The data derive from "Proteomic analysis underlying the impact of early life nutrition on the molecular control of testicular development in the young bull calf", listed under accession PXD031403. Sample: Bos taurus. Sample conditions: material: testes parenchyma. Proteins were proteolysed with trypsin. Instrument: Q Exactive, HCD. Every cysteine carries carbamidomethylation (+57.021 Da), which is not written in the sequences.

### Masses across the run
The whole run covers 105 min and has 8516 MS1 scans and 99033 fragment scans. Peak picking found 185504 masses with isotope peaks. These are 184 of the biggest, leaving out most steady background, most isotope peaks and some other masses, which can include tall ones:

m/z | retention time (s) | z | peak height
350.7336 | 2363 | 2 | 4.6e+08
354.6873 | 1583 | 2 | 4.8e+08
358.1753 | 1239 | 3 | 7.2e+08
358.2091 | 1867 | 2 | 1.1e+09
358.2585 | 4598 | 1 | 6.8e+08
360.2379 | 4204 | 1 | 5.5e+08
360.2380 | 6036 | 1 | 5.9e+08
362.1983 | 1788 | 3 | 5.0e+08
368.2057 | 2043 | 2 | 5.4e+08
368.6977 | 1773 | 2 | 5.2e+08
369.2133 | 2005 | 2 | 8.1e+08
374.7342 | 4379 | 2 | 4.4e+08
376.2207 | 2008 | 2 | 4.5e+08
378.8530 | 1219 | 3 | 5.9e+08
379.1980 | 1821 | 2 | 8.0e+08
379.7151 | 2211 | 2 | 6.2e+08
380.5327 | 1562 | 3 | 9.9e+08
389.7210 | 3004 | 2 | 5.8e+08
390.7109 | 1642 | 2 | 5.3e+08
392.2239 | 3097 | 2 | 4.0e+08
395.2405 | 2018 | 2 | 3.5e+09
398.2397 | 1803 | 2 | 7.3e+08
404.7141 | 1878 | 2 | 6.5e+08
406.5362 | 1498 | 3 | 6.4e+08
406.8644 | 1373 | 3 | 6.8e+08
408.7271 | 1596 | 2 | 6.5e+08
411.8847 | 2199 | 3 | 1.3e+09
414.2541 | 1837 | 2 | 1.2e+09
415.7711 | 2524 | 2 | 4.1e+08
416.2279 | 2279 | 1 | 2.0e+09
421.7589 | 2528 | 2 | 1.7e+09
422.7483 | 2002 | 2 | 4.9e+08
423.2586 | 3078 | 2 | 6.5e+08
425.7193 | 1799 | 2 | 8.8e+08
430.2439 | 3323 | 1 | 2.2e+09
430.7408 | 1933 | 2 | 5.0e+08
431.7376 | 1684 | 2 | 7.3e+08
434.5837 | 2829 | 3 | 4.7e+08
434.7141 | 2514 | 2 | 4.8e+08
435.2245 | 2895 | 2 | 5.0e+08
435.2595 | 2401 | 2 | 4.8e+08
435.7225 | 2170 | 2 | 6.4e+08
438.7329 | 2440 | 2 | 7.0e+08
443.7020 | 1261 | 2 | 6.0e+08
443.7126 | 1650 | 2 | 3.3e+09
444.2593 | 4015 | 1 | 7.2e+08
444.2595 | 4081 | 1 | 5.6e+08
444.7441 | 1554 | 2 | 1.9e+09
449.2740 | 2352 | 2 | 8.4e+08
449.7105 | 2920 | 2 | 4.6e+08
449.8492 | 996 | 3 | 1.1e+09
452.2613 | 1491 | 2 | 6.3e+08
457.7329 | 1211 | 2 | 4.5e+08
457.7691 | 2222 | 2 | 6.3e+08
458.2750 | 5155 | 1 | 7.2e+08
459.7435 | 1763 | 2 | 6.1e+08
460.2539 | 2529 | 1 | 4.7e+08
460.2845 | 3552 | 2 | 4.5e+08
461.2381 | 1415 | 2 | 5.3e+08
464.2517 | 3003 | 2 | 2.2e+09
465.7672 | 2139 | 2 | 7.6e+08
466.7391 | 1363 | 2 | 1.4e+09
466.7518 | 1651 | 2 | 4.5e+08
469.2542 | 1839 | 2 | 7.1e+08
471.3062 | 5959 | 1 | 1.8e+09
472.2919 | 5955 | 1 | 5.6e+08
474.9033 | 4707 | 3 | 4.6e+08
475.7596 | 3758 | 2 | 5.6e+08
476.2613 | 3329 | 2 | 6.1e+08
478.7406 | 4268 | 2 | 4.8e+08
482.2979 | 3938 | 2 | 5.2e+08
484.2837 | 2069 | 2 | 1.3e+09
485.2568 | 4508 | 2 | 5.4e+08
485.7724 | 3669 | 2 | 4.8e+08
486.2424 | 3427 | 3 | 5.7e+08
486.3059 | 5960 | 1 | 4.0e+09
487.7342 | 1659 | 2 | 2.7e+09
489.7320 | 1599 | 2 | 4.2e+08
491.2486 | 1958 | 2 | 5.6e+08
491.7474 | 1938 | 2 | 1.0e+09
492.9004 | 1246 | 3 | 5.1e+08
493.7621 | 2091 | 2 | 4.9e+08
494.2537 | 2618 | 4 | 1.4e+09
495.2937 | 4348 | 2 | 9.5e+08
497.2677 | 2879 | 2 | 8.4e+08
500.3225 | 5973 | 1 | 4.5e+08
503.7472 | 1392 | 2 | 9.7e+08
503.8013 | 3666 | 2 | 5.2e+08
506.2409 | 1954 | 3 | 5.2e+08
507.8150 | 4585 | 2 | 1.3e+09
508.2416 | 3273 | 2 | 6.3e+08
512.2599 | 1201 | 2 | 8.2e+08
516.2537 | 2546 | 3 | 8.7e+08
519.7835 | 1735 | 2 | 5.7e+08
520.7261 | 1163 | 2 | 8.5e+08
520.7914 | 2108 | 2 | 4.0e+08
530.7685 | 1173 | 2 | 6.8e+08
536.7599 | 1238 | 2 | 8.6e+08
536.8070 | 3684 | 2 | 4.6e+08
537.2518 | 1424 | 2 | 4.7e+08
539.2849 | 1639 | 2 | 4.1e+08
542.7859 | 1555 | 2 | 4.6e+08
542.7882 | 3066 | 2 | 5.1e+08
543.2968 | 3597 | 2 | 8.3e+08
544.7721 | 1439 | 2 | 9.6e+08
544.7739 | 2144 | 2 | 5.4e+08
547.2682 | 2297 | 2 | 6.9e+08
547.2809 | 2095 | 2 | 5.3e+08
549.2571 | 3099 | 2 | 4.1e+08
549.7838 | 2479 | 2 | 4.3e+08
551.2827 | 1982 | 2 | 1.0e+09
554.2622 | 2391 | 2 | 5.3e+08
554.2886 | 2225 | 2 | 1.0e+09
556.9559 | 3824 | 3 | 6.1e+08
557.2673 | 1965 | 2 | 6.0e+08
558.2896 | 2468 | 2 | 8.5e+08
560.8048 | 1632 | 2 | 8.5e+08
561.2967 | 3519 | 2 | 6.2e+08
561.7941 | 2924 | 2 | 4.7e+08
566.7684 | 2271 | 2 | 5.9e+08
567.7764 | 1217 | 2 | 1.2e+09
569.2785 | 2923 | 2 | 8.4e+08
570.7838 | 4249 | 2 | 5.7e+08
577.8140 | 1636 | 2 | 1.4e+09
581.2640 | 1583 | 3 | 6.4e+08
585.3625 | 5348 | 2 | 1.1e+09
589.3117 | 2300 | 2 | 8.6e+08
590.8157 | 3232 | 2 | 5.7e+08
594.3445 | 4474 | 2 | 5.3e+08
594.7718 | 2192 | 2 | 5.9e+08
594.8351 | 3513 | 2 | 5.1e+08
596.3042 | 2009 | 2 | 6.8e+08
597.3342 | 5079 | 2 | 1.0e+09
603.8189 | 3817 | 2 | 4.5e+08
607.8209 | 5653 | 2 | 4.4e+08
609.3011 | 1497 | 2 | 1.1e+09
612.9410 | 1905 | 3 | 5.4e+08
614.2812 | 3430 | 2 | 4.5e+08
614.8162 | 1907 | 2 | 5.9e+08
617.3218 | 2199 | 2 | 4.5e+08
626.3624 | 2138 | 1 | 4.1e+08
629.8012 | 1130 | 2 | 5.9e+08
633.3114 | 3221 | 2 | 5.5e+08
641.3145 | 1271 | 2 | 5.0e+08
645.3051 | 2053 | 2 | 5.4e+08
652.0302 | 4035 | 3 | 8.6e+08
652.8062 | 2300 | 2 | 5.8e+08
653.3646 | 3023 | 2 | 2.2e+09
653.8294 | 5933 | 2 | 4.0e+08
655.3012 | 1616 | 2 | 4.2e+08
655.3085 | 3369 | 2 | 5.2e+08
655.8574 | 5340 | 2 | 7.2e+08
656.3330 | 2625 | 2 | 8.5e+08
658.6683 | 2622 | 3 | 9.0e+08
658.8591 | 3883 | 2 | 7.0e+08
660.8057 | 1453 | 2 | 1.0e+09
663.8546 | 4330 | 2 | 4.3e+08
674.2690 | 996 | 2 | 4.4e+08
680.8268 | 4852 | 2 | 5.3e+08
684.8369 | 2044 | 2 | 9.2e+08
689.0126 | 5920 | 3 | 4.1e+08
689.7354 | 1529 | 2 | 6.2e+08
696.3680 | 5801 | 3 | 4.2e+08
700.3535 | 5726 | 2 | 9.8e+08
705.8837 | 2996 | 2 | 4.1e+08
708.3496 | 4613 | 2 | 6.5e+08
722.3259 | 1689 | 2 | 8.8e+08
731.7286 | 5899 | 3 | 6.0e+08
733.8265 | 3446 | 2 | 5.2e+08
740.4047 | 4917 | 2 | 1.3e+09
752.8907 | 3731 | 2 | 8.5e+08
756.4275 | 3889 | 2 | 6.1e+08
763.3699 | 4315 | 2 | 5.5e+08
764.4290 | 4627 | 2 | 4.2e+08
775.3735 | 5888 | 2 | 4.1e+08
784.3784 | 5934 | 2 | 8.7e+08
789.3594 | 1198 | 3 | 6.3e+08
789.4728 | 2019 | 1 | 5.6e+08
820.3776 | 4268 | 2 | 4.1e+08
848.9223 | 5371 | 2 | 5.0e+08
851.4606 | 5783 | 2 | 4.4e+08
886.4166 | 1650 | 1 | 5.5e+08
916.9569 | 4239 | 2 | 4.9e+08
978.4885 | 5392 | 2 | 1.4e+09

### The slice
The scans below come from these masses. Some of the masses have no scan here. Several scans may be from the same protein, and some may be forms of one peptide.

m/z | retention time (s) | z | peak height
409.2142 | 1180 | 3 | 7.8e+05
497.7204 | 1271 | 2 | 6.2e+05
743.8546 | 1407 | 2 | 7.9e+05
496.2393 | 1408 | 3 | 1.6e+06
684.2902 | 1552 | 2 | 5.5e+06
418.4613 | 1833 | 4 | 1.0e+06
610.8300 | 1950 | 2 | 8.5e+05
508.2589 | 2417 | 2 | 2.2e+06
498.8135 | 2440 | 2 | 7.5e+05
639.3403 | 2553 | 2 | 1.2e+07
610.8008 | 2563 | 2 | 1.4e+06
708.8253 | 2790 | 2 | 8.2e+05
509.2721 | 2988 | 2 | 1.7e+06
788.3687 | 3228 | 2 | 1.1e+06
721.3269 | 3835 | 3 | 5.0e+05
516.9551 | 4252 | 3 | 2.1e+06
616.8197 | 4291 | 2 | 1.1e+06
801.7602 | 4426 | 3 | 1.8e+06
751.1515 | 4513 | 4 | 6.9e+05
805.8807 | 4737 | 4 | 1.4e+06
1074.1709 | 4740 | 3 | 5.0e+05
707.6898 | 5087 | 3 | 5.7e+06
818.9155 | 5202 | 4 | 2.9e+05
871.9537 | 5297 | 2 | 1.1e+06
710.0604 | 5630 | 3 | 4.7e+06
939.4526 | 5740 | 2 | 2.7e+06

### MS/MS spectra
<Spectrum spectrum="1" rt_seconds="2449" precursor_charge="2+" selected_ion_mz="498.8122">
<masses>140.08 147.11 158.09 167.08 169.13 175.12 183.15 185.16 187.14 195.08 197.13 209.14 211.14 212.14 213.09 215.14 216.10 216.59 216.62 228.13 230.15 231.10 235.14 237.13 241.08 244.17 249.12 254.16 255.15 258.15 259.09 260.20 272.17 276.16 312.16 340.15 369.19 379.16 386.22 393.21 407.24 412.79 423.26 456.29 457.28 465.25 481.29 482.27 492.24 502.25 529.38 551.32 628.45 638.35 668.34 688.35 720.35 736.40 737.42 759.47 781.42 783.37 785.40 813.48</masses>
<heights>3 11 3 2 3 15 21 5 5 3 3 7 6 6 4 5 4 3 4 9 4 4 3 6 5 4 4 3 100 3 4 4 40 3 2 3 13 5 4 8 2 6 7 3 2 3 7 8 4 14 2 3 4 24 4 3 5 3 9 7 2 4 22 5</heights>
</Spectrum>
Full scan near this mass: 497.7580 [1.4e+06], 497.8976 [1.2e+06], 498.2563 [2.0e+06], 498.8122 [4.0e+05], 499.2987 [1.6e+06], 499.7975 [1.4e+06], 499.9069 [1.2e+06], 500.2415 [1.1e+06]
First choice: unassigned

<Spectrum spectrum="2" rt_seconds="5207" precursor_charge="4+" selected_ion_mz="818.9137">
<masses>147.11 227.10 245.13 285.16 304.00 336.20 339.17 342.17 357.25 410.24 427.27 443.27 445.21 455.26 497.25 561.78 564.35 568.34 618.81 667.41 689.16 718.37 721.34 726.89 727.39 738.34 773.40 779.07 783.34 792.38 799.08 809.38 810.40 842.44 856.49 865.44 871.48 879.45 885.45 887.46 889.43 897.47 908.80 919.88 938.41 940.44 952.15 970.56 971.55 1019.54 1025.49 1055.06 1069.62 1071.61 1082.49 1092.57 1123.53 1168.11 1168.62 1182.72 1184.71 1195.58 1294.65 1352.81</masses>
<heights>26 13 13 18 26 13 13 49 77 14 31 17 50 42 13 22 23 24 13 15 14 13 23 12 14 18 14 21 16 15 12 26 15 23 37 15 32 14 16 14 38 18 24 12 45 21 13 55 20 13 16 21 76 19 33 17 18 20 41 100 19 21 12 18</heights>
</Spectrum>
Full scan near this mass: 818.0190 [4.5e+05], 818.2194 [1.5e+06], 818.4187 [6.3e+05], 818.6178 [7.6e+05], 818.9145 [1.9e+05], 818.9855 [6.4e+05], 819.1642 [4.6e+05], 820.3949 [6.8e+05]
First choice: VHVSEEGAEPEAMLEVLGPKPALPAGTEDTAK - 90%
What each peak is:
ion	m/z
y1+	147.11
b3+	336.20
y9++	445.21
y15-NH3++	718.37
y7+	721.34
y15++	726.89
y15++ isotope	727.39
b7+	738.34
y23+++	779.07
y8+	792.38
b8+	809.38
y9+	889.43
y18++	897.47
b9+	938.41
y20++	1019.54
y21++	1055.06
y23++	1168.11
y23++ isotope	1168.62
Probable co-eluting peptide: GVQGIIVVNTEGIPIK (2+, m/z 818.99): b3+ 285.16, b4+ 342.17, y3+ 357.25, b5+ 455.26, b6+ 568.34, b7+ 667.41, y8+ 871.48, y9+ 970.56, y10+ 1069.62, y13+ 1352.81

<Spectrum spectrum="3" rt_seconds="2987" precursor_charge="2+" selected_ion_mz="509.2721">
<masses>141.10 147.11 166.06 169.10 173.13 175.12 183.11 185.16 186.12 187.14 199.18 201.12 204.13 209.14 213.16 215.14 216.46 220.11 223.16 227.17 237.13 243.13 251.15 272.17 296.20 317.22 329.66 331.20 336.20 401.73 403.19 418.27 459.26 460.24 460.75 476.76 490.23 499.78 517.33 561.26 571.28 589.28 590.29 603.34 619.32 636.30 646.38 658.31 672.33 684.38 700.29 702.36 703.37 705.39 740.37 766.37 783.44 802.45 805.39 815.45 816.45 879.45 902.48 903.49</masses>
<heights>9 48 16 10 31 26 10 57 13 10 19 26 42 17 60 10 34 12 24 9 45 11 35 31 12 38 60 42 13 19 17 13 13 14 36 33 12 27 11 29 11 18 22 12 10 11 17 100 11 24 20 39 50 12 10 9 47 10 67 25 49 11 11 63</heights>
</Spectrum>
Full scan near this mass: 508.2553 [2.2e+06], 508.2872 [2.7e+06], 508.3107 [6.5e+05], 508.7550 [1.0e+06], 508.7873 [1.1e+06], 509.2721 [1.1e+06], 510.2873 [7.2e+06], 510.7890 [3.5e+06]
First choice: IVFPAAEDR - 99%
What each peak is:
ion	m/z
y1+	175.12
a2+	185.16
b2+	213.16
y6++	329.66
y7++	403.19
y4+	490.23
y5+	561.26
y6+	658.31
y7+	805.39

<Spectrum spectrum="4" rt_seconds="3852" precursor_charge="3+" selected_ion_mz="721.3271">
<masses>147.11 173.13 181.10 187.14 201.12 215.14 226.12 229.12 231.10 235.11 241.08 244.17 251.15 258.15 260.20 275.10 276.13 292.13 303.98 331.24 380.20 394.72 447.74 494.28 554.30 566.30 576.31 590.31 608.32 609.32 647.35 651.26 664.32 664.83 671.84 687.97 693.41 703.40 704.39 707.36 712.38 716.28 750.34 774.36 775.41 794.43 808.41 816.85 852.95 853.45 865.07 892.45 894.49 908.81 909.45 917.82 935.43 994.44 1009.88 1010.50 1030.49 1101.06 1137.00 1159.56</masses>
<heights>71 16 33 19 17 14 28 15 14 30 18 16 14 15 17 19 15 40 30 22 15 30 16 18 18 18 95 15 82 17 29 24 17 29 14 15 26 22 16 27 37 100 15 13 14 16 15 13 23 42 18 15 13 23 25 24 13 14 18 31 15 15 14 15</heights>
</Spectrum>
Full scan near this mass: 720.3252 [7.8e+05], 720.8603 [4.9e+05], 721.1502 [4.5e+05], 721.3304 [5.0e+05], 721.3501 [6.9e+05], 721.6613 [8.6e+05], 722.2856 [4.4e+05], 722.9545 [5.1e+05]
First choice: unassigned

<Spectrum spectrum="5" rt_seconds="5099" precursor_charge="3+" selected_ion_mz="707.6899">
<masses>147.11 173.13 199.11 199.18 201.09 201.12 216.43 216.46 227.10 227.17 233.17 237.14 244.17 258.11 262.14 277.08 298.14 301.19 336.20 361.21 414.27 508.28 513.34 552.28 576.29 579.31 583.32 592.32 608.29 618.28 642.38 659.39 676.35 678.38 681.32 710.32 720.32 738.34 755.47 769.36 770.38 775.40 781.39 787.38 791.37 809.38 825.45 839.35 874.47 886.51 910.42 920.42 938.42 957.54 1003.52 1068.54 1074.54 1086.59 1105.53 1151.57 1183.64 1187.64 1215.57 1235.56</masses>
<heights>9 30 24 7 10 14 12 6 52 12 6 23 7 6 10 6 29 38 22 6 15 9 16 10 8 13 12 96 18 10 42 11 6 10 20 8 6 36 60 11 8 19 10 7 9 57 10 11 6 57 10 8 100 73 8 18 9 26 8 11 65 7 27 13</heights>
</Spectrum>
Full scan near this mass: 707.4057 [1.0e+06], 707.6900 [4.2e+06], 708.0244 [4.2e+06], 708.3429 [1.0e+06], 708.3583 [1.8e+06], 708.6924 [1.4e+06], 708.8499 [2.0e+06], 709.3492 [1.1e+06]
Compared with scan 2, this peptide measures about 1151.58 Da lighter. Shared peaks include that scan's b3+, b7+, b8+, b9+ and y1+. Moved by the same mass, divided by the ion's charge: that scan's y23++ to 592.32 (y11++ here).
First choice: VHVSEEGAEPEAMLEVLGPK - 99%
What each peak is:
ion	m/z
y1+	147.11
internal EP-CO	199.11
internal AE	201.09
internal EP	227.10
b2+	237.14
y2+	244.17
internal EGA	258.11
internal AEP	298.14
y3+	301.19
b3+	336.20
y4+	414.27
y5+	513.34
b5+	552.28
y11-H2O++	583.32
y11++	592.32
b12++	618.28
y6+	642.38
b6+	681.32
b7+	738.34
y7+	755.47
a8+	781.39
b8-H2O+	791.37
b8+	809.38
y8+	886.51
a9+	910.42
b9-H2O+	920.42
b9+	938.42
y9+	957.54
y10+	1086.59
y11+	1183.64
b12+	1235.56

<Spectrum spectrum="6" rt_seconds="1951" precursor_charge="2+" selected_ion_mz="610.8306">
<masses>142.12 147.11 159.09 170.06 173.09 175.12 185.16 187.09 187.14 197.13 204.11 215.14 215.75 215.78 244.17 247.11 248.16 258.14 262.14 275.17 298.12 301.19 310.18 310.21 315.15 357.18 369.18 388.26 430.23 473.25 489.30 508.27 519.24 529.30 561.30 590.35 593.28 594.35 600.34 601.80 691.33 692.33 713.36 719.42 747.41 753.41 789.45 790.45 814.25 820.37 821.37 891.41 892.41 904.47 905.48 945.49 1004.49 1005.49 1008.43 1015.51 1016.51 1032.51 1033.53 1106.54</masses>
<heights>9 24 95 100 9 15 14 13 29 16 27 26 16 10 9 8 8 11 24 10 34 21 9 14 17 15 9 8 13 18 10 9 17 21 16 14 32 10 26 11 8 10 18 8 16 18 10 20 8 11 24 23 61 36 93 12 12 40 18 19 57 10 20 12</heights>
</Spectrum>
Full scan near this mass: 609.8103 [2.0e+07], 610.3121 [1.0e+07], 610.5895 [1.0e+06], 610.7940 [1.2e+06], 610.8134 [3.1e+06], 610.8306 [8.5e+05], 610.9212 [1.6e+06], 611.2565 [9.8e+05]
First choice: VPAAEPVPESPK - 50%
What each peak is:
ion	m/z
y1+	147.11
b2+	197.13
y2+	244.17
y11++	561.30
y7+	753.41

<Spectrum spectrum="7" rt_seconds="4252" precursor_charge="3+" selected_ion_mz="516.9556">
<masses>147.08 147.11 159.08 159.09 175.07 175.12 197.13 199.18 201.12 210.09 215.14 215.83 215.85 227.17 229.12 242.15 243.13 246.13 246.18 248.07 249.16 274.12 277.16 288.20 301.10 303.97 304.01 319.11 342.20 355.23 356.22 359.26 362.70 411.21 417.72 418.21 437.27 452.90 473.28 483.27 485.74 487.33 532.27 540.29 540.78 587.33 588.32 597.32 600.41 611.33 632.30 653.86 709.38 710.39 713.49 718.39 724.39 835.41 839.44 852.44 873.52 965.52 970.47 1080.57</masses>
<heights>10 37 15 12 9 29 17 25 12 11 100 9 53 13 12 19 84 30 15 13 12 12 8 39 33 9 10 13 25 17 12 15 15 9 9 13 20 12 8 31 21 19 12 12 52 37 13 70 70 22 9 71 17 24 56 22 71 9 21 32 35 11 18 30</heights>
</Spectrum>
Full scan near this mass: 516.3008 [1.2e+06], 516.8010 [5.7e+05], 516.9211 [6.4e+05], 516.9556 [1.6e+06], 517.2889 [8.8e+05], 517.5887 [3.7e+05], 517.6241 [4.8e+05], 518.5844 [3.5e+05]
First choice: LEILDLQHNNLAR - 99%
What each peak is:
ion	m/z
y1+	175.12
internal IL-CO	199.18
internal LD-CO	201.12
a2+	215.14
internal IL	227.17
internal LD	229.12
internal LQ	242.15
b2+	243.13
internal ILD	342.20
b3+	356.22
y6++	362.70
y7-NH3++	418.21
y4+	473.28
y8++	483.27
y9-NH3++	532.27
y9++	540.78
y5+	587.33
y10-H2O++	588.32
y10++	597.32
y11++	653.86
y12-H2O++	709.38
y12++	718.39
y6+	724.39
y7-NH3+	835.41
y7+	852.44
y8+	965.52
Probable co-eluting peptide: ASCILQLVK (2+, m/z 516.30): y1+ 147.11, b2+ 159.08, y2+ 246.18, b3+ 319.11, y3+ 359.26, y4+ 487.33, y5+ 600.41, y6+ 713.49, y7+ 873.52

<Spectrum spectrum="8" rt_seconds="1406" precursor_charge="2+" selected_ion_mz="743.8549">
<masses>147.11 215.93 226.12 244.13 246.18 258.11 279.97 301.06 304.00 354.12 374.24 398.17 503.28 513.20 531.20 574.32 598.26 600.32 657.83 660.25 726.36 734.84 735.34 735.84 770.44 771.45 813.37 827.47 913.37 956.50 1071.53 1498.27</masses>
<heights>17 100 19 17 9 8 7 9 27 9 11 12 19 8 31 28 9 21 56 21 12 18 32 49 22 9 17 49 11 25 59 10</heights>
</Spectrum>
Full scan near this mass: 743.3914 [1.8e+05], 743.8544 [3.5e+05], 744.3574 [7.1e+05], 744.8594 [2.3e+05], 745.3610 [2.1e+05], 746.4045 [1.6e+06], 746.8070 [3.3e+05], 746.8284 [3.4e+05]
First choice: GDDKDEGPVAEQVK - 99%
What each peak is:
ion	m/z
y1+	147.11
internal DK	244.13
y2+	246.18
internal EQ	258.11
y3+	374.24
b4-H2O+	398.17
y4+	503.28
b5-H2O+	513.20
b5+	531.20
y5+	574.32
y11++	600.32
y12++	657.83
b6+	660.25
precursor-H2O++	734.84
precursor-NH3++	735.34
precursor-NH3++ isotope	735.84
y7+	770.44
y8+	827.47
y9+	956.50
y10+	1071.53

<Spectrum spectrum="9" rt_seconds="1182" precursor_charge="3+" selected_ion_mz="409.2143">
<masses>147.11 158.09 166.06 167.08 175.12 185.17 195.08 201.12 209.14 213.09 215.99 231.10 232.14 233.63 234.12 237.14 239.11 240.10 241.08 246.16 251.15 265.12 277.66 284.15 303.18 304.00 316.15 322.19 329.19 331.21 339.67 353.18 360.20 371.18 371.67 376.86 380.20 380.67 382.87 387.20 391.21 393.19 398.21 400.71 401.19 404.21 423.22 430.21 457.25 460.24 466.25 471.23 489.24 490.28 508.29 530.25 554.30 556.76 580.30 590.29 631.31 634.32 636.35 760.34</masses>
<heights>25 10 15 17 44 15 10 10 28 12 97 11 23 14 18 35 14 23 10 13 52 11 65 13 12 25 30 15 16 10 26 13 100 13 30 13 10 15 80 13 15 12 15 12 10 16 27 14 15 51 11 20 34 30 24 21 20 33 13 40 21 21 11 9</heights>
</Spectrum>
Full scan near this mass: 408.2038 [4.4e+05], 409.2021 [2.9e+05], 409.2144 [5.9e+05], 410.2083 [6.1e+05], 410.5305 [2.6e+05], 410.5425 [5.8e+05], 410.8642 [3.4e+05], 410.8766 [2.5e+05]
First choice: LHASVQTEGAGR - 99%
What each peak is:
ion	m/z
y1-NH3+	158.09
y1+	175.12
y2+	232.14
b2+	251.15
y3+	303.18
b3+	322.19
y4+	360.20
b4-H2O+	391.21
y5-H2O+	471.23
y5+	489.24
b5-H2O+	490.28
b5+	508.29
y6+	590.29
b6+	636.35

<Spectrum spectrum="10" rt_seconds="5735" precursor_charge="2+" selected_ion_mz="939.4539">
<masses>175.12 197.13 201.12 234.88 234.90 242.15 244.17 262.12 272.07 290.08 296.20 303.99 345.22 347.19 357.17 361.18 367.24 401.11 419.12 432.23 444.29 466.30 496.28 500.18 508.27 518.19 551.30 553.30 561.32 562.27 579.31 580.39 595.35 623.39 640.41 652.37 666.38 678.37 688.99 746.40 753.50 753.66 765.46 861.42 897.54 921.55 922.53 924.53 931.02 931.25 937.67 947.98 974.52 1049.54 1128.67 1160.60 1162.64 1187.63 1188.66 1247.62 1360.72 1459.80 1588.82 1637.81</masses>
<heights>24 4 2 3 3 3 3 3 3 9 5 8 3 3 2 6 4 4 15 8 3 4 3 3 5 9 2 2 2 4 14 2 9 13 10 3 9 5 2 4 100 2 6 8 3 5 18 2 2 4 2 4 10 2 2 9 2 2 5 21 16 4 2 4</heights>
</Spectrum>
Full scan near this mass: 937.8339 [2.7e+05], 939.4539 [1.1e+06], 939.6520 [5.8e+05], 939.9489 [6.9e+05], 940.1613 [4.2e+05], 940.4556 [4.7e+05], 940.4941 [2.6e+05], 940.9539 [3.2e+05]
First choice: EECVIPTPCYKPKEK - 35%; ECEVIPTPCYKPKEK - 5%
Two adjacent residues could be the other way round.
What each peak is for the first candidate:
ion	m/z
b3-H2O+	401.11
b3+	419.12
b4-H2O+	500.18
b4+	518.19
y8+	1049.54
y10+	1247.62
y11+	1360.72
y12+	1459.80

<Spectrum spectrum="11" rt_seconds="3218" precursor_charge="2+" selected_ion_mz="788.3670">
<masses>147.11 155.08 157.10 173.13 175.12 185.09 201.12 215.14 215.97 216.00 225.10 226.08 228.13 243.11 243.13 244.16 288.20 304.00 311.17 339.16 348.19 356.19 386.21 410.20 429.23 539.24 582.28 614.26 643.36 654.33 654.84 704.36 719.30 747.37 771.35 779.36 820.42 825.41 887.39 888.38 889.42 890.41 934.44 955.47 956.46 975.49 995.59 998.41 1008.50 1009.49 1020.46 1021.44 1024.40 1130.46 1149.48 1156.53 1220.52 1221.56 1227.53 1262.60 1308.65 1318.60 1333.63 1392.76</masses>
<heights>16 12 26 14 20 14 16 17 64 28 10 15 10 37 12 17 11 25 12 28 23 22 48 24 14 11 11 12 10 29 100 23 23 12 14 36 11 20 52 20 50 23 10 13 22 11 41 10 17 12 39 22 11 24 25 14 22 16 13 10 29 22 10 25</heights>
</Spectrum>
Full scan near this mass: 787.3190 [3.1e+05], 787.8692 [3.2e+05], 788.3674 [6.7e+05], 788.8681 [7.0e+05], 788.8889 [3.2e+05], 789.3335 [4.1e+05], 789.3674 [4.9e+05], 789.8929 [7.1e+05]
First choice: QNLAEMGLAM[Oxidation]DPNR - 99%
What each peak is:
ion	m/z
y1+	175.12
b2-H2O+	225.10
b2-NH3+	226.08
b2+	243.11
b3-NH3+	339.16
b3+	356.19
y3+	386.21
b4-NH3+	410.20
b5-NH3+	539.24
y6+	719.30
precursor-H2O++	779.36
y8-CH4SO+	825.41
y8+	889.42
y9-CH4SO+	956.46
y9+	1020.46
y10+	1149.48
y11-CH4SO+	1156.53
y11+	1220.52
y12+	1333.63

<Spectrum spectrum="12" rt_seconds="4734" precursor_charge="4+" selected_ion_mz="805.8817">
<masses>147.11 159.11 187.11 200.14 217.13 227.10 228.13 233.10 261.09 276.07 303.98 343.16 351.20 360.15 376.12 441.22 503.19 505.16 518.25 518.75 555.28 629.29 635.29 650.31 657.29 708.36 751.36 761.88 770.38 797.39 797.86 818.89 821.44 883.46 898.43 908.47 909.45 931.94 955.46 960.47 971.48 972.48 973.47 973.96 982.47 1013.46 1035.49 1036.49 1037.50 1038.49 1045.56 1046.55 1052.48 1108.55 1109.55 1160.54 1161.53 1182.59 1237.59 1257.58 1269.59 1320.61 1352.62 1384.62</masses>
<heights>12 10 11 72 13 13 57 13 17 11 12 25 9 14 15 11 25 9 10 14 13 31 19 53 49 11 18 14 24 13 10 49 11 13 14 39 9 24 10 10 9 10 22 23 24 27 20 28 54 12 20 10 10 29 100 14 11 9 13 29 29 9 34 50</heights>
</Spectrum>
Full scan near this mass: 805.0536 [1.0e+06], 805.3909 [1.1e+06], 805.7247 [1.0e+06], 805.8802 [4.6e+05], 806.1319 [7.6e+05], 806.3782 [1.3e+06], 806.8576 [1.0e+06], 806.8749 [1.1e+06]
First choice: GAGGALFVHRDTPENNPETPFDFTPENYK - 90%
What each peak is:
ion	m/z
y1+	147.11
y10++	629.29
y5+	650.31
y6+	751.36
b15++	761.88
b16++	818.89
y7+	898.43
b18++	931.94
b19-H2O++	973.47
b19-NH3++	973.96
b19++	982.47
y8+	1013.46
y9+	1160.54
b12+	1182.59
y10+	1257.58

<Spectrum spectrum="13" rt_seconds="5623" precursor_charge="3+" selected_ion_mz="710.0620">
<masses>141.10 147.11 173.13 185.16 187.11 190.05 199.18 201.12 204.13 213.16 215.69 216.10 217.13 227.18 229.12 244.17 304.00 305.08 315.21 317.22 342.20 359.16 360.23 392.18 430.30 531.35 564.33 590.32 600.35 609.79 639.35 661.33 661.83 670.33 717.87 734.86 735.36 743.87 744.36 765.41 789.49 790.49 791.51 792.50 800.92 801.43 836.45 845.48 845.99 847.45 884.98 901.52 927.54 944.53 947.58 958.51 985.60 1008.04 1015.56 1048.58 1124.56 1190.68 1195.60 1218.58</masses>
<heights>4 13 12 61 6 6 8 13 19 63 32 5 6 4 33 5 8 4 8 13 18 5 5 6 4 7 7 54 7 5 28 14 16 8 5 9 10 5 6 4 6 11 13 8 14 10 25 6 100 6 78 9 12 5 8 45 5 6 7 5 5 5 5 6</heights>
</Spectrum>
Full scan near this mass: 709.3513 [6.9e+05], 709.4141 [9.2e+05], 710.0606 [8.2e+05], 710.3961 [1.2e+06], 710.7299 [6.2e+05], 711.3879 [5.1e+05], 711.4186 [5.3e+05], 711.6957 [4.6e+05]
Against scan 3, the neutral mass is about 1110.63 Da heavier. Shared peaks include that scan's b2+. Shifted by that mass, divided by the ion's charge: that scan's y6++ to 884.98 (y16++ here), y7++ to 958.51 (y17++ here).
First choice: IVFPAAEDREQDLITIIGK - 99%
What each peak is:
ion	m/z
y1+	147.11
a2+	185.16
y2-NH3+	187.11
y2+	204.13
b2+	213.16
y3+	317.22
internal DLI	342.20
b3+	360.23
y4+	430.30
y5+	531.35
y16+++	590.32
y17+++	639.35
y13++	765.41
y14++	800.92
y15++	836.45
y16++	884.98
y17++	958.51
y18++	1008.04

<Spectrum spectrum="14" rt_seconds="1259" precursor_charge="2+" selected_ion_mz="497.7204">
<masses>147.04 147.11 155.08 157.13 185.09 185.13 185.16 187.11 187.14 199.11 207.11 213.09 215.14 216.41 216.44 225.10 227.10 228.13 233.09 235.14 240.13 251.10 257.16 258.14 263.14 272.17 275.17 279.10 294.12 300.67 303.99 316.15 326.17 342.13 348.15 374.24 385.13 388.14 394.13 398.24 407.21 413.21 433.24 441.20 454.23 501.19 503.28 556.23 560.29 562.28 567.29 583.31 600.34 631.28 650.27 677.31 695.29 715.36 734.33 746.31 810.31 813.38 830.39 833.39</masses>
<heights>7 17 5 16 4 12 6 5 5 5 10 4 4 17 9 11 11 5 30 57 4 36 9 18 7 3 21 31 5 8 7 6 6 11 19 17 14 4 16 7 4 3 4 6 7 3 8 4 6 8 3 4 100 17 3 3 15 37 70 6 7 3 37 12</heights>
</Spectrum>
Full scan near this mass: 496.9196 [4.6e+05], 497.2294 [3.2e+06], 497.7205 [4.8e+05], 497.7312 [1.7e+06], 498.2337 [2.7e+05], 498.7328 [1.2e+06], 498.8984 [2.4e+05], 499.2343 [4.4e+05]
First choice: ALDPM[Oxidation]M[Oxidation]ER - 90%
What each peak is:
ion	m/z
a2+	157.13
b2+	185.13
y5-CH4SO++	316.15
y5++	348.15
y5-CH4SO+	631.28
y5+	695.29
y6+	810.31

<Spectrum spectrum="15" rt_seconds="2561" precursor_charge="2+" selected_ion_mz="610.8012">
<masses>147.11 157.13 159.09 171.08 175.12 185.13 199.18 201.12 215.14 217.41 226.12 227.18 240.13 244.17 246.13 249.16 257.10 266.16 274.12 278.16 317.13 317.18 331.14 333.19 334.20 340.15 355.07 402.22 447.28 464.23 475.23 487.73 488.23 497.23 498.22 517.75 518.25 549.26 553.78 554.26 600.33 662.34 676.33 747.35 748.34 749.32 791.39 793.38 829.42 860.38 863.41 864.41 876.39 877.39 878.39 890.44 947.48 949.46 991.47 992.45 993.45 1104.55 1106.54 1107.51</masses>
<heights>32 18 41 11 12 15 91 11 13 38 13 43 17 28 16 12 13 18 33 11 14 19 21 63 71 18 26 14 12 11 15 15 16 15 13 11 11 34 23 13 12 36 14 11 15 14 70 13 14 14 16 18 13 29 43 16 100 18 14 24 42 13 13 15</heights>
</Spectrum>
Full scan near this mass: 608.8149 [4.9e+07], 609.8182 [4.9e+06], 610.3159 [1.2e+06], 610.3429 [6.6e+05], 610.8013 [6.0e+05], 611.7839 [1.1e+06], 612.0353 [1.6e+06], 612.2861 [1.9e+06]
First choice: LCGVELSSEAR - 99%
What each peak is:
ion	m/z
y1+	175.12
a2+	246.13
b2+	274.12
internal CGV	317.13
b3+	331.14
y5+	549.26
y10++	554.26
y6+	662.34
y7+	791.39
y8+	890.44
y9+	947.48
y10+	1107.51

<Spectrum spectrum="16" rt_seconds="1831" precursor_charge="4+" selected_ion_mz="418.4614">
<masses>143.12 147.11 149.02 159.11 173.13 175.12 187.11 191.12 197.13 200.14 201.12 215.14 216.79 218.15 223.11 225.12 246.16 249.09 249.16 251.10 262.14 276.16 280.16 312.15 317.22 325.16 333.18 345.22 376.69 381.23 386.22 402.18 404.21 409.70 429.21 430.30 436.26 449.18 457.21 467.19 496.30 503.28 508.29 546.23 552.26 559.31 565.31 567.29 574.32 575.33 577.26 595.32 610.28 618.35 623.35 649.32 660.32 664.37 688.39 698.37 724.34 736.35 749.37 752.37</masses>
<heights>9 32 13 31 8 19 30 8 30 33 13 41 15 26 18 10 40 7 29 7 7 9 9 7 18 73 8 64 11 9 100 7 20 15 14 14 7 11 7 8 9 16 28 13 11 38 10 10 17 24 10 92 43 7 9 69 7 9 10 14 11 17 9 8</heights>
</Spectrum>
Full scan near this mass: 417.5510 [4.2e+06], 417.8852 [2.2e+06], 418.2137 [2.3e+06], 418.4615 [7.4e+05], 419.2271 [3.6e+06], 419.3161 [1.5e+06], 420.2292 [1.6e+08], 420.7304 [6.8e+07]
First choice: ENQHPSLLGGAGEPHK - 90%
What each peak is:
ion	m/z
y1+	147.11
y3++	191.12
y8++	376.69
y3+	381.23
y5+	567.29
y8+	752.37
Probable co-eluting peptide: EAHEPLAVADAK (3+, m/z 417.55): y2+ 218.15, y3+ 333.18, y4+ 404.21, b4+ 467.19, y5+ 503.28, y6+ 574.32

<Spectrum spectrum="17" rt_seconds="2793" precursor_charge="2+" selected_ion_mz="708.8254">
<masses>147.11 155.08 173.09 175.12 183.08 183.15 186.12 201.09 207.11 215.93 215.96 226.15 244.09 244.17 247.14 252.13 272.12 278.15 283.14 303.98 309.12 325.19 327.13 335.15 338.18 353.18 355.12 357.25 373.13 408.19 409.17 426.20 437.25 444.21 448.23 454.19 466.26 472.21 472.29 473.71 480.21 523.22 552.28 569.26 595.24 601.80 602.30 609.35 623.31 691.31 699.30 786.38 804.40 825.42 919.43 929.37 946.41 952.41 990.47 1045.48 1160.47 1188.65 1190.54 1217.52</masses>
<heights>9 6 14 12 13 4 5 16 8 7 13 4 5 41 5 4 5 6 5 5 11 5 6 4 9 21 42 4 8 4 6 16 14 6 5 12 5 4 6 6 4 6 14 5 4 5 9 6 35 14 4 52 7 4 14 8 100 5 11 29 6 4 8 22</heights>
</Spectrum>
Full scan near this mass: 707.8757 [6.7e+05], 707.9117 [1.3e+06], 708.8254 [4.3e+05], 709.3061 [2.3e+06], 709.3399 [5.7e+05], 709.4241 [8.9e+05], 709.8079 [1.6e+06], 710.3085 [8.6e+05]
First choice: EPAEADINELCR - 90%
What each peak is:
ion	m/z
y1+	175.12
y2+	335.15
b4-H2O+	409.17
y3+	448.23
b5-H2O+	480.21
b6-H2O+	595.24
y5+	691.31
y6+	804.40
y7+	919.43
y8+	990.47
y10+	1190.54
Probable co-eluting peptide: EAGDVCYADVYR (2+, m/z 709.31): b2+ 201.09, y2+ 338.18, b4+ 373.13, y3+ 437.25, y4+ 552.28, y5+ 623.31, y6+ 786.38, y7+ 946.41, y8+ 1045.48, y10+ 1217.52

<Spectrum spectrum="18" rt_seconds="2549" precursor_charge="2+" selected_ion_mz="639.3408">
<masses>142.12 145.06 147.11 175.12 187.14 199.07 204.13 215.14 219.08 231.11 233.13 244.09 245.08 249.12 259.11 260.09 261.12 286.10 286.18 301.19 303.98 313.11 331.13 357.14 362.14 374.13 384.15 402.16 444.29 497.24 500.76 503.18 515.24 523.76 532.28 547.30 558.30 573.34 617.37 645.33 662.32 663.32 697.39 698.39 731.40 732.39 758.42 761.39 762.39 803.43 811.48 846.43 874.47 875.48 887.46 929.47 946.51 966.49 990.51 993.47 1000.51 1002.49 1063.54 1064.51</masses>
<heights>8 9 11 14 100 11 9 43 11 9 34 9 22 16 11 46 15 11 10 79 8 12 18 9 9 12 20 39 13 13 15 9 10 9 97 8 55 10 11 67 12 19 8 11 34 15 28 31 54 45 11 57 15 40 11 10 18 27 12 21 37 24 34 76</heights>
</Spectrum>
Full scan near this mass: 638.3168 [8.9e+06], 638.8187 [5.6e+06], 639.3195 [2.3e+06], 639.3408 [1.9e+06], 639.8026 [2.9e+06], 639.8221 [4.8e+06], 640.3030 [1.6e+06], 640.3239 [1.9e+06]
First choice: LTPYADQLQTK - 99%
What each peak is:
ion	m/z
y1+	147.11
a2+	187.14
b2+	215.14
y9++	532.28
y6+	732.39
y7+	803.43
y8+	966.49
y9+	1063.54

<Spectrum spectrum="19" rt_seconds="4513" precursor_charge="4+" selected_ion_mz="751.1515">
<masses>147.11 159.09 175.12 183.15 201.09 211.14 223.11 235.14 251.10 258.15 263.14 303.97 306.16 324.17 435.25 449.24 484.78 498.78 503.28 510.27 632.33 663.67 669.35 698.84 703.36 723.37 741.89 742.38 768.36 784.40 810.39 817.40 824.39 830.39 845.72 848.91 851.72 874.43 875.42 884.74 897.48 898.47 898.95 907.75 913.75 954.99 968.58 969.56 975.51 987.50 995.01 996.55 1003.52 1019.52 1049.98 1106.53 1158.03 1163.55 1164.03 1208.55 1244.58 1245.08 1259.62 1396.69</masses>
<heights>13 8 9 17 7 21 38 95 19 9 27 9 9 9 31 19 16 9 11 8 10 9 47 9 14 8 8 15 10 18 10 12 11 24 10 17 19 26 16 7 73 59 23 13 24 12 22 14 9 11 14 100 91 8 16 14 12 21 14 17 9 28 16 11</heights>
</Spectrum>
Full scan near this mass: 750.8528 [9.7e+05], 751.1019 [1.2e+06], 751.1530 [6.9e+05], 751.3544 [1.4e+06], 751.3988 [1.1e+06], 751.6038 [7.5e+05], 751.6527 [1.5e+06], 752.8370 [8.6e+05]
First choice: AEELRQGLVPLVNSVHGSQLGNAEDLQK - 99%
What each peak is:
ion	m/z
y1+	147.11
internal PL-CO	183.15
b2+	201.09
internal PL	211.14
y2-NH3+	258.15
internal SVH-H2O	306.16
internal SVH	324.17
b8++	449.24
b9++	498.78
y4+	503.28
y5+	632.33
y19+++	669.35
y13++	698.84
y6+	703.36
b7+	784.40
y7+	817.40
y16++	848.91
y8+	874.43
b8+	897.48
y18++	954.99
y9+	987.50
y19-NH3++	995.01
b9+	996.55
y19++	1003.52
y12+	1259.62
y13+	1396.69

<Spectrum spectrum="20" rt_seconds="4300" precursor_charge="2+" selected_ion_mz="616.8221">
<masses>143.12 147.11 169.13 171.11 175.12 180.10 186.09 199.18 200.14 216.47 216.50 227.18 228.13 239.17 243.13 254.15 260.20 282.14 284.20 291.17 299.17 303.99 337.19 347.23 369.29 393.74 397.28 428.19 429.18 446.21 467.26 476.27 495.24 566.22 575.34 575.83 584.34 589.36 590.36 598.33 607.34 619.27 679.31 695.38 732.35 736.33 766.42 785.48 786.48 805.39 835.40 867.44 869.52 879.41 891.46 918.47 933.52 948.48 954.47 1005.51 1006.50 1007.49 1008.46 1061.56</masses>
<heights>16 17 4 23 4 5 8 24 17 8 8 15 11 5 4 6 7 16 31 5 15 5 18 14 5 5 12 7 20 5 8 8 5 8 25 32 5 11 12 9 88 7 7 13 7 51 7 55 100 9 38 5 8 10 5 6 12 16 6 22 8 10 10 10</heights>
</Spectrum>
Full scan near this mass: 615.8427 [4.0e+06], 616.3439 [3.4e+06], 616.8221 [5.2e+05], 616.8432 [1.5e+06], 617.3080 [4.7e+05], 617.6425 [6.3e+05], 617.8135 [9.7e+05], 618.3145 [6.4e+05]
First choice: NLSLEELQMR - 90%
What each peak is:
ion	m/z
y1+	175.12
a2+	200.14
b2+	228.13
y6+	805.39
y7+	918.47
y8+	1005.51

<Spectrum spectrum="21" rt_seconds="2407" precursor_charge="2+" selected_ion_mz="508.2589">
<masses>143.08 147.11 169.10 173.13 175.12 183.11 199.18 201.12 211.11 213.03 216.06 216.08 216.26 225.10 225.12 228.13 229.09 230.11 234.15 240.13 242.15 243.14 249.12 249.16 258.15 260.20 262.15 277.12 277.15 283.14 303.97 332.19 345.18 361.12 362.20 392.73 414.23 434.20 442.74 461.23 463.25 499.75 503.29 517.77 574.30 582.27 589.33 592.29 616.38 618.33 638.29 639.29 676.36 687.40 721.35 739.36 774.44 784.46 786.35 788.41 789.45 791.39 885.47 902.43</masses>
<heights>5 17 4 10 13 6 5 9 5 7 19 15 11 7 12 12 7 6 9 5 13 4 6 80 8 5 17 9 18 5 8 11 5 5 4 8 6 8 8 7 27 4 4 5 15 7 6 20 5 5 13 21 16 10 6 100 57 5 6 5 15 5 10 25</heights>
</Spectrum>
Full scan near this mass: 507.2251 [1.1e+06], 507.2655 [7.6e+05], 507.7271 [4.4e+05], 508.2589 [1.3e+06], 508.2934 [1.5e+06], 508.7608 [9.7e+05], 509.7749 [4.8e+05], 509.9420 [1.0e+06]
First choice: LYFETQSK - 99%
What each peak is:
ion	m/z
y1+	147.11
y2+	234.15
a2+	249.16
b2+	277.15
y3-NH3+	345.18
y3+	362.20
y4+	463.25
precursor-NH3++	499.75
y5+	592.29
y6-H2O+	721.35
y6+	739.36
y7+	902.43

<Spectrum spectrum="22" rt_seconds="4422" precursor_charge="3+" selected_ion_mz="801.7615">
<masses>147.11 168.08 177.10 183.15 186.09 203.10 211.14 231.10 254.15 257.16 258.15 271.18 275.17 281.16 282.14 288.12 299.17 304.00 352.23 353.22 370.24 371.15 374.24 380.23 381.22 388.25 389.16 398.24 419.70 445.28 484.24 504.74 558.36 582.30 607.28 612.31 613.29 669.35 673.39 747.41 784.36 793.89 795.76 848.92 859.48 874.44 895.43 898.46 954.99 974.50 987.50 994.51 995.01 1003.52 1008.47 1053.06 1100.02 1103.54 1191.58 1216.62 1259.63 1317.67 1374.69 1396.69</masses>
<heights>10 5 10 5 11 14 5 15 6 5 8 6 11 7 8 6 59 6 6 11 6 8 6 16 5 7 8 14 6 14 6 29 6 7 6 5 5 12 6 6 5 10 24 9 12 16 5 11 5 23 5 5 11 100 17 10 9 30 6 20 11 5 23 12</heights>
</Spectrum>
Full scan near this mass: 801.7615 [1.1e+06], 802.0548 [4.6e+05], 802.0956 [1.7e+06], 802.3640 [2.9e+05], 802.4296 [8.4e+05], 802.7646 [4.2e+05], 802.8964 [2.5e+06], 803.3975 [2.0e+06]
Compared with scan 19, the neutral mass is about 598.31 Da lighter. The peaks in common include scan 19's y1+, y8+, y12+, y13+, y16++, y18++ and y19++. Shifted by that mass: scan 19's b7+ to 186.09 (b2+ here), b8+ to 299.17 (b3+ here), b9+ to 398.24 (b4+ here).
First choice: QGLVPLVNSVHGSQLGNAEDLQK - 99%
What each peak is:
ion	m/z
y1+	147.11
b2-H2O+	168.08
internal PL-CO	183.15
b2+	186.09
internal PL	211.14
y2-H2O+	257.16
y2-NH3+	258.15
a3+	271.18
y2+	275.17
b3-H2O+	281.16
b3-NH3+	282.14
b3+	299.17
y3-H2O+	370.24
b4-H2O+	380.23
b4-NH3+	381.22
y3+	388.25
b4+	398.24
precursor-H2O+++	795.76
y16++	848.92
y8+	874.44
y17++	898.46
y18++	954.99
y19-H2O++	994.51
y19-NH3++	995.01
y19++	1003.52
y20++	1053.06
y12+	1259.63
y13+	1396.69

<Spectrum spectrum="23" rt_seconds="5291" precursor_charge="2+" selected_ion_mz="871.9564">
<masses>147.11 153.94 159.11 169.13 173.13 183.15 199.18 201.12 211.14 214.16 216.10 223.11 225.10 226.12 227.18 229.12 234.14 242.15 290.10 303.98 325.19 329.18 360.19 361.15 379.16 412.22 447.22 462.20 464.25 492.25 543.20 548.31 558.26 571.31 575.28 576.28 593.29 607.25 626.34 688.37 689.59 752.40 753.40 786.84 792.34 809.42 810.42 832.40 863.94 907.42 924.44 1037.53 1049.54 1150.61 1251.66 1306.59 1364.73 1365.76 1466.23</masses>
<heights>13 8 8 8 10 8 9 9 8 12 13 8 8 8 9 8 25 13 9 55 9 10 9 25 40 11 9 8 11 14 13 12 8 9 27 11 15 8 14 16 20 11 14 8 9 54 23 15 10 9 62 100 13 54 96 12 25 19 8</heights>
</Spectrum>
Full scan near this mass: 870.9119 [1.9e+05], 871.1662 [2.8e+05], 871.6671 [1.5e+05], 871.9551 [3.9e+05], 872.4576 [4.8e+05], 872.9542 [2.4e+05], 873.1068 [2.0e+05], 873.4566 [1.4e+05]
First choice: YSQLTILDGGFNSISK - 99%
What each peak is:
ion	m/z
y1+	147.11
internal SI-CO	173.13
internal IL-CO	199.18
internal SI	201.12
internal QL-CO	214.16
internal SQ	216.10
a2+	223.11
internal IL	227.18
internal LD	229.12
y2+	234.14
internal QL	242.15
internal SQL	329.18
b3-H2O+	361.15
b3+	379.16
a4+	464.25
b4+	492.25
y5+	548.31
b5-H2O+	575.28
b5-NH3+	576.28
b5+	593.29
y12++	626.34
b6-H2O+	688.37
y7+	752.40
y8+	809.42
y9-NH3+	907.42
y9+	924.44
y10+	1037.53
y11+	1150.61
y12+	1251.66
y13+	1364.73

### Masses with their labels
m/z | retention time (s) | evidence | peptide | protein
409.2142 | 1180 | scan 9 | LHASVQTEGAGR | ERCC5
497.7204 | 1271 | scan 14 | ALDPM[Oxidation]M[Oxidation]ER | STK3
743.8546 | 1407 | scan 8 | GDDKDEGPVAEQVK | ATXN2L
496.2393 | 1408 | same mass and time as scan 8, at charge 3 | GDDKDEGPVAEQVK | ATXN2L
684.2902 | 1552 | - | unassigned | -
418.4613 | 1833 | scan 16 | ENQHPSLLGGAGEPHK | PRR15
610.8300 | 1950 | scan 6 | VPAAEPVPESPK (only a guess) | AK2, if the peptide is right
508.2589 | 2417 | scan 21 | LYFETQSK | OPTN
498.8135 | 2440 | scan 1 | unassigned | -
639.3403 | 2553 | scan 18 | LTPYADQLQTK | APOA4
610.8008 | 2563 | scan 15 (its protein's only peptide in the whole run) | LCGVELSSEAR | CCDC167 (rests on one peptide)
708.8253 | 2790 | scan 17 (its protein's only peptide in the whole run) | EPAEADINELCR | BLOC1S2 (rests on one peptide)
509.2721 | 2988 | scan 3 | IVFPAAEDR | HDLBP
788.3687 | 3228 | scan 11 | QNLAEMGLAM[Oxidation]DPNR | NOP16
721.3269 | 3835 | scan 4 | unassigned | -
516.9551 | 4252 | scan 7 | LEILDLQHNNLAR | tlr3
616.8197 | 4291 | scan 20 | NLSLEELQMR | STK3
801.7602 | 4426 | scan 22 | QGLVPLVNSVHGSQLGNAEDLQK | APOA4
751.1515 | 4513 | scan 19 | AEELRQGLVPLVNSVHGSQLGNAEDLQK | APOA4
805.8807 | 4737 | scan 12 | GAGGALFVHRDTPENNPETPFDFTPENYK | NDUFV2
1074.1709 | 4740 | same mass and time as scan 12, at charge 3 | GAGGALFVHRDTPENNPETPFDFTPENYK | NDUFV2
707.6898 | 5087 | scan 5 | VHVSEEGAEPEAMLEVLGPK | GSN
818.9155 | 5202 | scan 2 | VHVSEEGAEPEAMLEVLGPKPALPAGTEDTAK | GSN
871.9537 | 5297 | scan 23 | YSQLTILDGGFNSISK | tlr3
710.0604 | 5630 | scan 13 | IVFPAAEDREQDLITIIGK | HDLBP
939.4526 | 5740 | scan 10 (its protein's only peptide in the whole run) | EECVIPTPCYKPKEK (only a guess) | ADAMTSL1, if the peptide is right (rests on one peptide)

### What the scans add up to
- Scans 2 and 5: 2 peptides of Gelsolin (GSN, Q3SX14). These scans cover residues 207-238 of its 731 residues.
- Scans 3 and 13: 2 peptides of Vigilin (HDLBP, A0A3Q1NND0). These scans cover residues 761-779 of its 1268 residues.
- Scans 7 and 23: 2 peptides of Toll-like receptor 3 (tlr3, Q5TJ58). These scans cover residues 75-90 and 533-545 of its 905 residues.
- Scans 14 and 20: 2 peptides of Serine/threonine-protein kinase 3 (STK3, A0JN96). These scans cover residues 442-451 and 454-461 of its 491 residues.
- Scans 18, 19 and 22: 3 peptides of Apolipoprotein A-IV (APOA4, Q32PJ2). These scans cover residues 201-211 and 260-287 of its 380 residues.